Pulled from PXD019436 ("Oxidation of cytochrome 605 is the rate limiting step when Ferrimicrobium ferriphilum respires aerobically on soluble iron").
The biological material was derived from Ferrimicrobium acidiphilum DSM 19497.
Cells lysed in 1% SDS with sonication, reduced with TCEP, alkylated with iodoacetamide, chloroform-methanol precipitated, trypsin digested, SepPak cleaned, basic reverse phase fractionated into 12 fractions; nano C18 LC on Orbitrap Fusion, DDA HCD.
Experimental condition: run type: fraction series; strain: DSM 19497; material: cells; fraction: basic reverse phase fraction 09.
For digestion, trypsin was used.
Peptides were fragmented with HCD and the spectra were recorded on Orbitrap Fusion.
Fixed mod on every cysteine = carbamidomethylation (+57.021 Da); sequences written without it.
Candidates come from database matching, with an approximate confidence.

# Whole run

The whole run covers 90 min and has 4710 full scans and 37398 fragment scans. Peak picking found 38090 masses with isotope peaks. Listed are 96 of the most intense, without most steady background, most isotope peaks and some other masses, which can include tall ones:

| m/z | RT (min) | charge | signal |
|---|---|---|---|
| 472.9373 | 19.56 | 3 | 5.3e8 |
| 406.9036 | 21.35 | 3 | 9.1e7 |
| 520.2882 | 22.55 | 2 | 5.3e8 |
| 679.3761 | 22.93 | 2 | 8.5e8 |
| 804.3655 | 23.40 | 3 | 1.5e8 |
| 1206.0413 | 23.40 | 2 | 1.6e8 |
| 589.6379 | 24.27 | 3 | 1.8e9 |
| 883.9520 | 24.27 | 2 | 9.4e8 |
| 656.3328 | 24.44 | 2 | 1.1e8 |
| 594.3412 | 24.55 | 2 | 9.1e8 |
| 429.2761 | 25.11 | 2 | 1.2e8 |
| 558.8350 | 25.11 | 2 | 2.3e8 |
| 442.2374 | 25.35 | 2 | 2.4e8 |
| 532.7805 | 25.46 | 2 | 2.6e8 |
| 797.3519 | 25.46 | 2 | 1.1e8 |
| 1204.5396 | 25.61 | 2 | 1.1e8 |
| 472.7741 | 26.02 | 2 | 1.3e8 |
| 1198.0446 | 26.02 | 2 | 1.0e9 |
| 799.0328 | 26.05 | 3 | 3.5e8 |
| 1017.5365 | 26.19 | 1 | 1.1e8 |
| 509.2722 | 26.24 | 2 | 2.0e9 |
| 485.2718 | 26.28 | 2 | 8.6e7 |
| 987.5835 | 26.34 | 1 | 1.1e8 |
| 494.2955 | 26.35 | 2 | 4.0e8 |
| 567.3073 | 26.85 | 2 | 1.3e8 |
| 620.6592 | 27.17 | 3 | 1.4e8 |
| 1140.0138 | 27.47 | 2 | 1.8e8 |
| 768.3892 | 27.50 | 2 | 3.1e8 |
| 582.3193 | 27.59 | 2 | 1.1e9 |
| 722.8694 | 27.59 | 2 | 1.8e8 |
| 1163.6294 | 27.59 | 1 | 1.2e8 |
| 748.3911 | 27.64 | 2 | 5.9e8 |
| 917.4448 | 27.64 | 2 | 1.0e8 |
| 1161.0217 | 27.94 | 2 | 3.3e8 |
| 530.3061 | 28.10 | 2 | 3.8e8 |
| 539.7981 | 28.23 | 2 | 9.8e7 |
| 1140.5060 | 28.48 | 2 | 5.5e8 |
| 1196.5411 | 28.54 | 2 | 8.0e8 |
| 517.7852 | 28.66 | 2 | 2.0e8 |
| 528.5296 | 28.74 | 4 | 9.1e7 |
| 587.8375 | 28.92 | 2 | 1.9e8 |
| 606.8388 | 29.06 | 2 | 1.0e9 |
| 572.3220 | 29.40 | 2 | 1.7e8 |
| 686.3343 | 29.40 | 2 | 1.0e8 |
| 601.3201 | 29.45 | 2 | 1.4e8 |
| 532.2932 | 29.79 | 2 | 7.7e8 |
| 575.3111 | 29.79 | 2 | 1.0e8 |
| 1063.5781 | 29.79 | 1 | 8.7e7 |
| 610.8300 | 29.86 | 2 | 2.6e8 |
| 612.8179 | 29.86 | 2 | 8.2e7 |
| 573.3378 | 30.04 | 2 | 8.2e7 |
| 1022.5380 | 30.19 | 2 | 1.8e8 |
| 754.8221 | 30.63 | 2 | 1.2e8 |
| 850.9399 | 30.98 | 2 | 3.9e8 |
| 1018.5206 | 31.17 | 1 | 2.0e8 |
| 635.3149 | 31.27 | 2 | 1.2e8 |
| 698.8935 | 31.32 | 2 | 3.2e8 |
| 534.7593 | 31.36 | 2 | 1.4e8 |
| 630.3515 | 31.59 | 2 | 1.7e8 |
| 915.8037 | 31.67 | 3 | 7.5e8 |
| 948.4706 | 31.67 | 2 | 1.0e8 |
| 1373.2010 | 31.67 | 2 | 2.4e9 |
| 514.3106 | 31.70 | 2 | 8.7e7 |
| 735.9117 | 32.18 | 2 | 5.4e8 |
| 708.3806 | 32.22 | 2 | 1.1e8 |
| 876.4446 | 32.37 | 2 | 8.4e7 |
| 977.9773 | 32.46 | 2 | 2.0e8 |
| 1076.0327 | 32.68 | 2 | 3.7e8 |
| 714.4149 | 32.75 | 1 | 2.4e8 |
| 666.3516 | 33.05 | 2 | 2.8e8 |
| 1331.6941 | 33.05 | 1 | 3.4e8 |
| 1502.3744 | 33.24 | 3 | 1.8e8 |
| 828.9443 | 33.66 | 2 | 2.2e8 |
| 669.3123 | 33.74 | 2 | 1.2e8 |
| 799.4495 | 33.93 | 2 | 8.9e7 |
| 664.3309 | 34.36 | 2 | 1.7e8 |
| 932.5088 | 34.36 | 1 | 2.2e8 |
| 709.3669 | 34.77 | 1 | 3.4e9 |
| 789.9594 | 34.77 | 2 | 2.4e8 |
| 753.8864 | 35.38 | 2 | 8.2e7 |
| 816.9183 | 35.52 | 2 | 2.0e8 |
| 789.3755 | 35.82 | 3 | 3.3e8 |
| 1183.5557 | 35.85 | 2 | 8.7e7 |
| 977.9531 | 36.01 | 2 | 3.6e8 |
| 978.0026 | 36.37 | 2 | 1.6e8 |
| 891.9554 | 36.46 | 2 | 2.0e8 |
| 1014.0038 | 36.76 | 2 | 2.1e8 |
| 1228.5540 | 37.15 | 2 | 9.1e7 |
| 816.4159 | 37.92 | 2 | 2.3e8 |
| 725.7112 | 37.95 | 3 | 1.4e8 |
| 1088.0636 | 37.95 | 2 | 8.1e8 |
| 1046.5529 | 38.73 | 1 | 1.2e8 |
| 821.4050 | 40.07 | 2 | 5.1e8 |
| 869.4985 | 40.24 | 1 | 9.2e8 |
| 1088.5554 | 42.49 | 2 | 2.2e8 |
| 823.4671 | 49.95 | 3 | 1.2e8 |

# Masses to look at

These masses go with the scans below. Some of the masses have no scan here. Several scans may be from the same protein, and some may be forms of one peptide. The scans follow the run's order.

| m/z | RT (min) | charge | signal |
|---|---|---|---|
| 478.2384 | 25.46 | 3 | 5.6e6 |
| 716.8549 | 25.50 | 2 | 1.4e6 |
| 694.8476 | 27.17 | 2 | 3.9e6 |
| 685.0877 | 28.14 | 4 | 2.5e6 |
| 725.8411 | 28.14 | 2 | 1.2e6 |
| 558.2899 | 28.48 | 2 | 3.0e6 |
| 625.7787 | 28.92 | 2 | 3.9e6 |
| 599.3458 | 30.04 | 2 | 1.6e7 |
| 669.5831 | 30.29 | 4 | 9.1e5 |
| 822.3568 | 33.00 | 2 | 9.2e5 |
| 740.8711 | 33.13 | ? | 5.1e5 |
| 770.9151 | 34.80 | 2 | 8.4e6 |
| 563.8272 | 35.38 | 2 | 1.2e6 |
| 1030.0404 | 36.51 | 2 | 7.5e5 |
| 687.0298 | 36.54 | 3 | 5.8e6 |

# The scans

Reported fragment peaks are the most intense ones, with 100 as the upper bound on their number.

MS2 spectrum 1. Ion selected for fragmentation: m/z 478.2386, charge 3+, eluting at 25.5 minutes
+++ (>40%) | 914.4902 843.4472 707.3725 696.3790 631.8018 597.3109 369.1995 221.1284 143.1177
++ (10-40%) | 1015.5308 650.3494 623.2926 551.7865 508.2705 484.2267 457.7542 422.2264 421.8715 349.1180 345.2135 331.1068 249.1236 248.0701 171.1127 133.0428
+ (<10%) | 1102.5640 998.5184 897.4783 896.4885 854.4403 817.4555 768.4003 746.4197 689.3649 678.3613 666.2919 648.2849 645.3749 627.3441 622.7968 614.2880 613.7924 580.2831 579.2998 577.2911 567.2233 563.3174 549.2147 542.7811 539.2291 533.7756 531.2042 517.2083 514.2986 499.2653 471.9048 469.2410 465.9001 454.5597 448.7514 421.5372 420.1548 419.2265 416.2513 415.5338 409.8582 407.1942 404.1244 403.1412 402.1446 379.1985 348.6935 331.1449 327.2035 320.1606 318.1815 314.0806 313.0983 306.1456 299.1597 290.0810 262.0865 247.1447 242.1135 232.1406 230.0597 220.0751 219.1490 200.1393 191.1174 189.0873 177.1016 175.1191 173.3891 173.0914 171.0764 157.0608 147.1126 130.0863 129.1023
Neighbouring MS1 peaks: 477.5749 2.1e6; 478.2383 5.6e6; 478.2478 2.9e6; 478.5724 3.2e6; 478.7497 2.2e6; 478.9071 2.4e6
Ion assignments:
immonium C(cam) 133.04
a2 143.12
internal-ST-H2O 171.08
b2 171.11
internal-TA 173.09
y1 175.12
internal-ST 189.09
internal-FV-CO 219.15
internal-CS-CO 220.08
internal-CS-H2O 230.06
y2 232.14
internal-FV 247.14
internal-CS 248.07
y5^2 299.16
internal-AFV 318.18
internal-TAF 320.16
internal-CST-H2O 331.11
b3 331.14
y6^2 348.69
internal-CST 349.12
y3 369.20
internal-STAF 407.19
internal-TAFV 419.23
internal-CSTA 420.15
y11^3 421.54
y11^3 iso1 421.87
y7^2 422.23
y12^3 454.56
y4 484.23
y9-H2O^2 499.27
y9^2 508.27
y10-H2O^2 542.78
y10^2 551.79
y5-H2O 579.30
y5-NH3 580.28
y5 597.31
y11-H2O^2 622.80
y11-NH3^2 623.29
y11^2 631.80
y6 696.38
y7 843.45
y8 914.49
y9 1015.53
y10 1102.56
Suggested sequence: AVCSTAFVLDHGR
P(correct): 99%
Protein: Teichoic acids export ATP-binding protein TagH (tagH, A0A0D8FVE7)

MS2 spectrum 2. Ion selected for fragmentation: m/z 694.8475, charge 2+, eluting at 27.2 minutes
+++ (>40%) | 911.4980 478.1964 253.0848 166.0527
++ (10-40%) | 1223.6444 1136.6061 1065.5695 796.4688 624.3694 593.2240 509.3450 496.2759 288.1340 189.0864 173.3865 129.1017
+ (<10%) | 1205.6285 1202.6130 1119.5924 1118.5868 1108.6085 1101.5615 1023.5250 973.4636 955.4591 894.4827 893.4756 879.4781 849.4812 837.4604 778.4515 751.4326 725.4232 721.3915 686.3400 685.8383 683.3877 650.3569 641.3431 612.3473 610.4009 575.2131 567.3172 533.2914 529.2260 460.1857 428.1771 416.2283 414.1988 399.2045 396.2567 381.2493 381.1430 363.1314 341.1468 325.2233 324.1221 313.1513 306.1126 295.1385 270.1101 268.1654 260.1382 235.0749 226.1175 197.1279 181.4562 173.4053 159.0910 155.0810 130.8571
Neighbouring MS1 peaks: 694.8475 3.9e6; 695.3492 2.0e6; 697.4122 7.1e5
Ion assignments:
internal-PG 155.08
immonium W 159.09
y1 166.05
y2-CH4SO 189.09
internal-PV 197.13
internal-PGA 226.12
y2-H2O 235.07
y2 253.08
a2 260.14
internal-PVA 268.17
internal-DPG 270.11
b2 288.13
y3-H2O 306.11
internal-PGAS 313.15
y3 324.12
internal-KPV 325.22
internal-DPGA 341.15
y4-H2O 363.13
y4 381.14
internal-PVAI 381.25
b3-NH3 399.20
y5-CH4SO 414.20
b3 416.23
y5-H2O 460.19
y5 478.20
internal-PVAID 496.28
y6-CH4SO 529.23
b10^2 533.29
y6-H2O 575.21
y6 593.22
b5 612.35
b6 683.39
precursor-H2O^2 685.84
precursor-NH3^2 686.34
b7-H2O 778.45
b7 796.47
b8 911.50
y10-H2O 955.46
y10 973.46
b10 1065.57
y11 1101.56
a11 1108.61
b11-H2O 1118.59
b11-NH3 1119.59
b11 1136.61
y12 1202.61
b12-H2O 1205.63
b12 1223.64
Suggested sequence: WTKPVAIDPGASM(ox)
P(correct): 99%
Protein: Outer membrane protein assembly factor BamB (FEAC_29150, A0A0D8FPZ5)

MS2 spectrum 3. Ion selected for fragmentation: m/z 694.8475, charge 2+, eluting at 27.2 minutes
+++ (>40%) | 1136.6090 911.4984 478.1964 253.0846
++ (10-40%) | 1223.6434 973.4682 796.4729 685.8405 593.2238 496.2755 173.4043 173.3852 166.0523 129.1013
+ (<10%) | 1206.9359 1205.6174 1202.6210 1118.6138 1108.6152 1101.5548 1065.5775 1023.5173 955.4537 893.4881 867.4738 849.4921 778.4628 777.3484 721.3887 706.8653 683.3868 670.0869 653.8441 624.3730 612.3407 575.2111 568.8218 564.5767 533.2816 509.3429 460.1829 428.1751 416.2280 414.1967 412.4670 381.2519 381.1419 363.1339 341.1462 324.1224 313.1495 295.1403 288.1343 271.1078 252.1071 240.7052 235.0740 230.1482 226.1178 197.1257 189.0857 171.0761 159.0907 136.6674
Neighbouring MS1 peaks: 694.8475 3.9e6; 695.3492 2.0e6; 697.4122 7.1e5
Same precursor as scan 2 and at about the same time. Shared peaks include that scan's y2, y3, y4, y5, y6, y10, y11 and y12.
Ion assignments:
immonium W 159.09
y1 166.05
y2-CH4SO 189.09
internal-PGA 226.12
internal-TK 230.15
y2-H2O 235.07
y2 253.08
b2 288.13
internal-PGAS 313.15
y3 324.12
internal-DPGA 341.15
y4-H2O 363.13
y4 381.14
internal-PVAI 381.25
y5-CH4SO 414.20
b3 416.23
y5-H2O 460.18
y5 478.20
internal-PVAID 496.28
b10^2 533.28
y6-H2O 575.21
y6 593.22
b5 612.34
b6 683.39
precursor-H2O^2 685.84
y8 777.35
b7-H2O 778.46
b7 796.47
b8-H2O 893.49
b8 911.50
y10-H2O 955.45
y10 973.47
b10 1065.58
y11 1101.55
a11 1108.62
b11-H2O 1118.61
b11 1136.61
y12 1202.62
b12-H2O 1205.62
b12 1223.64
Suggested sequence: WTKPVAIDPGASM(ox)
P(correct): 99%
Protein: Outer membrane protein assembly factor BamB (FEAC_29150, A0A0D8FPZ5)

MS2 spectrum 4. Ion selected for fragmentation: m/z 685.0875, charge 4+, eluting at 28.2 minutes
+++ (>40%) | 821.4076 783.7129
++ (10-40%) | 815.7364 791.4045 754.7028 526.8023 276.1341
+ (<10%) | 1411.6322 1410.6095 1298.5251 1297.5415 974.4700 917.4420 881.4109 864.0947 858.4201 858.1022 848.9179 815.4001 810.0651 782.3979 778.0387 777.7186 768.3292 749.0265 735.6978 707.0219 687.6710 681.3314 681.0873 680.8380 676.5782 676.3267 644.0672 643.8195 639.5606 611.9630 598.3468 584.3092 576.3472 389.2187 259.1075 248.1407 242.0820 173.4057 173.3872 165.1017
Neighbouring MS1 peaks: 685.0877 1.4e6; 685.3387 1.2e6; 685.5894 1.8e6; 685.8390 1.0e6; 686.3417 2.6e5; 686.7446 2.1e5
Ion assignments:
a2 248.14
b2-NH3 259.11
b2 276.13
b3 389.22
y9^2 526.80
y16^3 611.96
precursor-NH3^4 680.84
precursor-NH3^4 iso1 681.09
y18^3 687.67
y20^3 735.70
y21^3 754.70
y14-H2O^2 782.40
y22^3 783.71
y14^2 791.40
y23^3 821.41
y15^2 848.92
y24^3 864.09
y16^2 917.44
y17^2 974.47
Suggested sequence: FQLSGSGLNHDPSTEDHRLEAAISR
P(correct): 99%
Protein: Teichoic acids export ATP-binding protein TagH (tagH, A0A0D8FVE7)

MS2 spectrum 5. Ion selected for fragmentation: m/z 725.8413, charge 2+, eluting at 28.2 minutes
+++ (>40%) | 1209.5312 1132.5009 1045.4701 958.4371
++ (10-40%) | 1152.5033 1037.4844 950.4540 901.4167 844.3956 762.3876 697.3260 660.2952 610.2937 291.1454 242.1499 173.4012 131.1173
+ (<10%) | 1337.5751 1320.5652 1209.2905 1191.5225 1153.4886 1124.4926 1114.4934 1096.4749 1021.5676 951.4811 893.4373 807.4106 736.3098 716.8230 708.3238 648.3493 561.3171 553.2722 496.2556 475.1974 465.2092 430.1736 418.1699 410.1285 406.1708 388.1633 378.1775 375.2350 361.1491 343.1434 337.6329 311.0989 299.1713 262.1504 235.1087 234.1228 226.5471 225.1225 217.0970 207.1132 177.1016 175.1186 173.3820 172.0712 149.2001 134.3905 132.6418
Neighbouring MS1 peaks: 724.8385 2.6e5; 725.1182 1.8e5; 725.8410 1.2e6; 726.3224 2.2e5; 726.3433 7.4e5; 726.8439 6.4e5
Ion assignments:
y1 175.12
b2-NH3 225.12
b2 242.15
b3 299.17
y3 375.24
internal-NSW 388.16
y4 561.32
y5 648.35
y12-H2O^2 660.30
y6 762.39
y7 893.44
y8 950.45
y9 1037.48
y10 1152.50
y11-H2O 1191.52
y11 1209.53
y12-NH3 1320.57
y12 1337.58
Suggested sequence: LQGDSGMNSWTVR
P(correct): 99%
Protein: Uncharacterized protein (FEAC_28420, A0A0D8FT56)

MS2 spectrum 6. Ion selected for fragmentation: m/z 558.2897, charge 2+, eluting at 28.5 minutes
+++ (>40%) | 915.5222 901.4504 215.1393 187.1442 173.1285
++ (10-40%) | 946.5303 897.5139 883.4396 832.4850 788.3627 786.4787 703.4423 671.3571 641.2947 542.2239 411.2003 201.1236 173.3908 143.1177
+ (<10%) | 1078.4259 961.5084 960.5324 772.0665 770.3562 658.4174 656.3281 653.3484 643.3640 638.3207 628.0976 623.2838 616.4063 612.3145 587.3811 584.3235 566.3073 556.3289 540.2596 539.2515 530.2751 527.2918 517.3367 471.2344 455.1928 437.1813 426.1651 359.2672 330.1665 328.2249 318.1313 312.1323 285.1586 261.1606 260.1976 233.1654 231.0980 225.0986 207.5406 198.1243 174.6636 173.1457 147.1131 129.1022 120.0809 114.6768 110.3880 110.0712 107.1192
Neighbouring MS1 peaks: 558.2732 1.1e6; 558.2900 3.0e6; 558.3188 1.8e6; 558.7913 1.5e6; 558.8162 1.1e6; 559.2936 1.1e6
Ion assignments:
immonium H 110.07
immonium F 120.08
a2 187.14
b2 215.14
y2 231.10
internal-SHS 312.13
y3 318.13
b3 328.22
internal-VSHS 411.20
y4-H2O 437.18
y4 455.19
internal-FVSH 471.23
y5 542.22
y6-H2O 623.28
y6 641.29
y7-H2O 770.36
y7 788.36
y8-H2O 883.44
y8 901.45
Suggested sequence: TIIFVSHSPD
P(correct): 99%
Protein: Teichoic acids export ATP-binding protein TagH (tagH, A0A0D8FVE7)

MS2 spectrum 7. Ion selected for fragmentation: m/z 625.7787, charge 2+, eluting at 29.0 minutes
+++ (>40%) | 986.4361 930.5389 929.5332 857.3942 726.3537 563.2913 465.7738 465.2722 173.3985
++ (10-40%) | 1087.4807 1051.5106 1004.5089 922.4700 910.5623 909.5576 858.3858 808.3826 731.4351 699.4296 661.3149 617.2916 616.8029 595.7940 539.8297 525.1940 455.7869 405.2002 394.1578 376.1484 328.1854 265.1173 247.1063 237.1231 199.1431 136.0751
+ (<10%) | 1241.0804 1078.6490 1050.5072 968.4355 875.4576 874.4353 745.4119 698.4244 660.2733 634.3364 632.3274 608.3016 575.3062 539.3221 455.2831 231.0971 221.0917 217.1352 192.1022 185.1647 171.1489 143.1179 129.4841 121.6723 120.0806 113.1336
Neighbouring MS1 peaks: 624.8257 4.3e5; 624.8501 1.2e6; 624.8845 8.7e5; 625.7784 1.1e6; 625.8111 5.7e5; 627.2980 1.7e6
Ion assignments:
immonium F 120.08
immonium Y 136.08
a2 237.12
b2-H2O 247.11
b2 265.12
b3-H2O 376.15
b3 394.16
b4 525.19
y5 563.29
y6 726.35
y7 857.39
y8 986.44
y9 1087.48
Suggested sequence: YTEMYPGFSR
P(correct): 99%
Protein: Rubrerythrin-1 (rbr1, A0A0D8FWX3)

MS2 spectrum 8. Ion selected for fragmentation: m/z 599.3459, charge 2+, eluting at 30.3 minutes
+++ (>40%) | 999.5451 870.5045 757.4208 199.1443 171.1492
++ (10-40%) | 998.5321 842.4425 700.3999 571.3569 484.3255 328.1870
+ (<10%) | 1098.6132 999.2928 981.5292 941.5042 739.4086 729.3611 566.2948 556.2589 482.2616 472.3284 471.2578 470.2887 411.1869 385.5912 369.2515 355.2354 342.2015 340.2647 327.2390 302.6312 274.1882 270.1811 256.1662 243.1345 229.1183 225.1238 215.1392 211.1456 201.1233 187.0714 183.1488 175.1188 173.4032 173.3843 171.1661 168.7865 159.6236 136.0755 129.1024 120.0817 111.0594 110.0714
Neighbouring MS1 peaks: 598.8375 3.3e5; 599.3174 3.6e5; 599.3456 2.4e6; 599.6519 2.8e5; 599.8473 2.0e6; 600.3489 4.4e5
Ion assignments:
a2 171.15
y1 175.12
internal-PL-CO 183.15
internal-GQ(deam) 187.07
b2 199.14
internal-VE-CO 201.12
internal-PL 211.15
internal-EL-CO 215.14
internal-EL-H2O 225.12
internal-VE 229.12
internal-EL 243.13
y2 274.19
b3 328.19
internal-VEL 342.20
y4 484.33
y5 571.36
y6 700.40
y7-H2O 739.41
y7 757.42
y8 870.50
y9-H2O 981.53
y9 999.55
y10 1098.61
Suggested sequence: VVELGQ(deam)SPLVR
P(correct): 99%
Protein: Outer membrane protein assembly factor BamB (FEAC_29150, A0A0D8FPZ5)

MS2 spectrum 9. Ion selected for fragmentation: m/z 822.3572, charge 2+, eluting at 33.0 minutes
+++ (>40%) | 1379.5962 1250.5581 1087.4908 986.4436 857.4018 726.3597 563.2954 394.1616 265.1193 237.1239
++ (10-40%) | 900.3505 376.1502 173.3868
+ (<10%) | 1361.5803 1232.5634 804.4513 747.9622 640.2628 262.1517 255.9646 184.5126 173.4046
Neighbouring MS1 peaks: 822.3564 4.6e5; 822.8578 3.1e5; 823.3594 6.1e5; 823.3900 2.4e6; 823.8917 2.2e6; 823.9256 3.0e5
Relative to scan 7, the neutral mass is about 393.16 Da heavier. The peaks in common include scan 7's y5, y6, y7, y8 and y9.
Ion assignments:
a2 237.12
y2 262.15
b2 265.12
b3-H2O 376.15
b3 394.16
y5 563.30
b5-H2O 640.26
y6 726.36
y7 857.40
b7-H2O 900.35
y8 986.44
y9 1087.49
y10 1250.56
y11-H2O 1361.58
y11 1379.60
Suggested sequence: TYEYTEMYPGFSR
P(correct): 99%
Protein: Rubrerythrin-1 (rbr1, A0A0D8FWX3)

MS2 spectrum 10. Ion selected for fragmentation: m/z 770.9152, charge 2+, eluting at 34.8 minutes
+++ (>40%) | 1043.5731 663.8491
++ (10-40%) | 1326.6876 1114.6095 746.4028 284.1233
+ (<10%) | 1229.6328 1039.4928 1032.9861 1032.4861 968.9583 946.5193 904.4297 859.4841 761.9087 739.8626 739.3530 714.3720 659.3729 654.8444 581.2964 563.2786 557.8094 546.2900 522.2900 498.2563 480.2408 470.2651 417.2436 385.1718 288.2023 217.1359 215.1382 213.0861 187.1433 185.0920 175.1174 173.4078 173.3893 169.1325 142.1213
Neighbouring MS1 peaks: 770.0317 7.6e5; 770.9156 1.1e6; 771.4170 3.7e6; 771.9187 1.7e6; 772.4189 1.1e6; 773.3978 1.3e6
Ion assignments:
y1 175.12
internal-PS 185.09
a2 187.14
internal-PD 213.09
b2 215.14
internal-PDA 284.12
y2 288.20
internal-TPDA 385.17
y3 417.24
b5-H2O 480.24
b5 498.26
y9^2 522.29
y4 546.29
y10^2 557.81
internal-PDAPSL 581.30
y12-H2O^2 654.84
y5 659.37
y12^2 663.85
y13^2 714.37
y6 746.40
precursor-H2O^2 761.91
y7 859.48
y8 946.52
y9 1043.57
y10 1114.61
y11 1229.63
y12 1326.69
Suggested sequence: LTPDAPSLSLEELR
P(correct): 99%
Protein: Nickel pincer cofactor biosynthesis protein LarC (FEAC_16440, A0A0D8FTF5)

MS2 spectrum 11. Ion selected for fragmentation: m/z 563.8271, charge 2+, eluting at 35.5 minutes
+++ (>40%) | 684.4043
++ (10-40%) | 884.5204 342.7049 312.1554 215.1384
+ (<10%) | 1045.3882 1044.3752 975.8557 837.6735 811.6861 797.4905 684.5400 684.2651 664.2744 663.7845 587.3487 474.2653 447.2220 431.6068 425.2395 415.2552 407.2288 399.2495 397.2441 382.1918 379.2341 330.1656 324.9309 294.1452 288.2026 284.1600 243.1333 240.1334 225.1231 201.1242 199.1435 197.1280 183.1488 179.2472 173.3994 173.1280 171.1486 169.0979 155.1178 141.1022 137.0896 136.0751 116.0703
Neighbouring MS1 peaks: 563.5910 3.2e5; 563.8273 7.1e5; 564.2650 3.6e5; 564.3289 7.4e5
Ion assignments:
internal-LS-CO 173.13
internal-LS 201.12
a2 215.14
b2-H2O 225.12
b2 243.13
y2 288.20
b3-H2O 312.16
b3 330.17
y6^2 342.70
y7^2 399.25
b4-H2O 425.24
y4 474.27
y5 587.35
y6 684.40
y7 797.49
y8 884.52
Suggested sequence: ELSIPLGELR
P(correct): 99%
Protein: Nickel pincer cofactor biosynthesis protein LarC (FEAC_16440, A0A0D8FTF5)

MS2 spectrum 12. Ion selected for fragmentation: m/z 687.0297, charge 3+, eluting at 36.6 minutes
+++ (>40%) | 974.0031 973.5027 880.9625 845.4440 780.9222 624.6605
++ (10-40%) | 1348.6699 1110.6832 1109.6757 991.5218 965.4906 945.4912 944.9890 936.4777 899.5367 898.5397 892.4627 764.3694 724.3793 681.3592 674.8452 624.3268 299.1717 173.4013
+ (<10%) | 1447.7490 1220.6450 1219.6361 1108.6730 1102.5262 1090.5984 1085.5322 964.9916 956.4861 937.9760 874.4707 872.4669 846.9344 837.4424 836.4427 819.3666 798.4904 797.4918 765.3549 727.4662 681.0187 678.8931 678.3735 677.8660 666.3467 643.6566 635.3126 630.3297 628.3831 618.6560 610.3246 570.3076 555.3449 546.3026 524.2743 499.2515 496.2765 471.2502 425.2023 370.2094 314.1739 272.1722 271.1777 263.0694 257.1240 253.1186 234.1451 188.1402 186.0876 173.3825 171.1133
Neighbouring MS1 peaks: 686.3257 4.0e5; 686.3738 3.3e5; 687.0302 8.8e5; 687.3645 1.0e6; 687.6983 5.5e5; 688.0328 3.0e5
Ion assignments:
b2 171.11
internal-GQ 186.09
y2 234.15
internal-GQA 257.12
a3 271.18
b3 299.17
internal-AEL 314.17
b4 370.21
b5 499.25
y11^2 610.32
y17^3 630.33
y6 635.31
y12^2 674.85
precursor-NH3^3 681.36
y13^2 724.38
y7 764.37
y14^2 780.92
y15-H2O^2 836.44
y15^2 845.44
y16^2 880.96
y8 892.46
y17-NH3^2 936.48
y17^2 944.99
y17^2 iso1 945.49
y18-NH3^2 964.99
y18-NH3^2 iso1 965.49
y18^2 973.50
y18^2 iso1 974.00
y9 991.52
y10 1090.60
y11 1219.64
y11 iso1 1220.65
y12 1348.67
y13 1447.75
Suggested sequence: LGQAELVEEVVKECGALSK
P(correct): 99%
Protein: Shikimate kinase (aroK2, A0A0D8FVB8)

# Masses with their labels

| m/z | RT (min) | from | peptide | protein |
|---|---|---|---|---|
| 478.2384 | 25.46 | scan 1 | AVCSTAFVLDHGR | tagH |
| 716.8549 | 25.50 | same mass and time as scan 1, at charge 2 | AVCSTAFVLDHGR | tagH |
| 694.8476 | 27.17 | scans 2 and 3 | WTKPVAIDPGASM(ox) | Outer membrane protein assembly factor BamB (A0A0D8FPZ5) |
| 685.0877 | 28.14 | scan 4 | FQLSGSGLNHDPSTEDHRLEAAISR | tagH |
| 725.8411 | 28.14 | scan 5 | LQGDSGMNSWTVR | Uncharacterized protein (A0A0D8FT56) |
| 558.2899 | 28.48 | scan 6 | TIIFVSHSPD | tagH |
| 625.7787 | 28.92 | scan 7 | YTEMYPGFSR | rbr1 |
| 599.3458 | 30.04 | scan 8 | VVELGQ(deam)SPLVR | Outer membrane protein assembly factor BamB (A0A0D8FPZ5) |
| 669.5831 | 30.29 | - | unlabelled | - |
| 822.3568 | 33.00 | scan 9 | TYEYTEMYPGFSR | rbr1 |
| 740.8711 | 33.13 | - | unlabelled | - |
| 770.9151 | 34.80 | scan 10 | LTPDAPSLSLEELR | Nickel pincer cofactor biosynthesis protein LarC (A0A0D8FTF5) |
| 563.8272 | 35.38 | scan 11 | ELSIPLGELR | Nickel pincer cofactor biosynthesis protein LarC (A0A0D8FTF5) |
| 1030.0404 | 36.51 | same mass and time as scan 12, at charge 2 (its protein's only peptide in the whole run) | LGQAELVEEVVKECGALSK | aroK2 (rests on one peptide) |
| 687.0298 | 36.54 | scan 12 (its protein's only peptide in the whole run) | LGQAELVEEVVKECGALSK | aroK2 (rests on one peptide) |

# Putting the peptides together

- Scans 1, 4 and 6: 3 peptides of Teichoic acids export ATP-binding protein TagH (tagH, A0A0D8FVE7). These scans cover residues 198-207, 211-223 and 240-264 of its 409 residues.
- Scans 2, 3 and 8: 2 peptides of Outer membrane protein assembly factor BamB (FEAC_29150, A0A0D8FPZ5). These scans cover residues 93-103 and 215-227 of its 343 residues.
- Scans 7 and 9: 2 peptides of Rubrerythrin-1 (rbr1, A0A0D8FWX3). These scans cover residues 91-103 of its 139 residues.
- Scans 10 and 11: 2 peptides of Nickel pincer cofactor biosynthesis protein LarC (FEAC_16440, A0A0D8FTF5). These scans cover residues 46-59 and 349-358 of its 377 residues.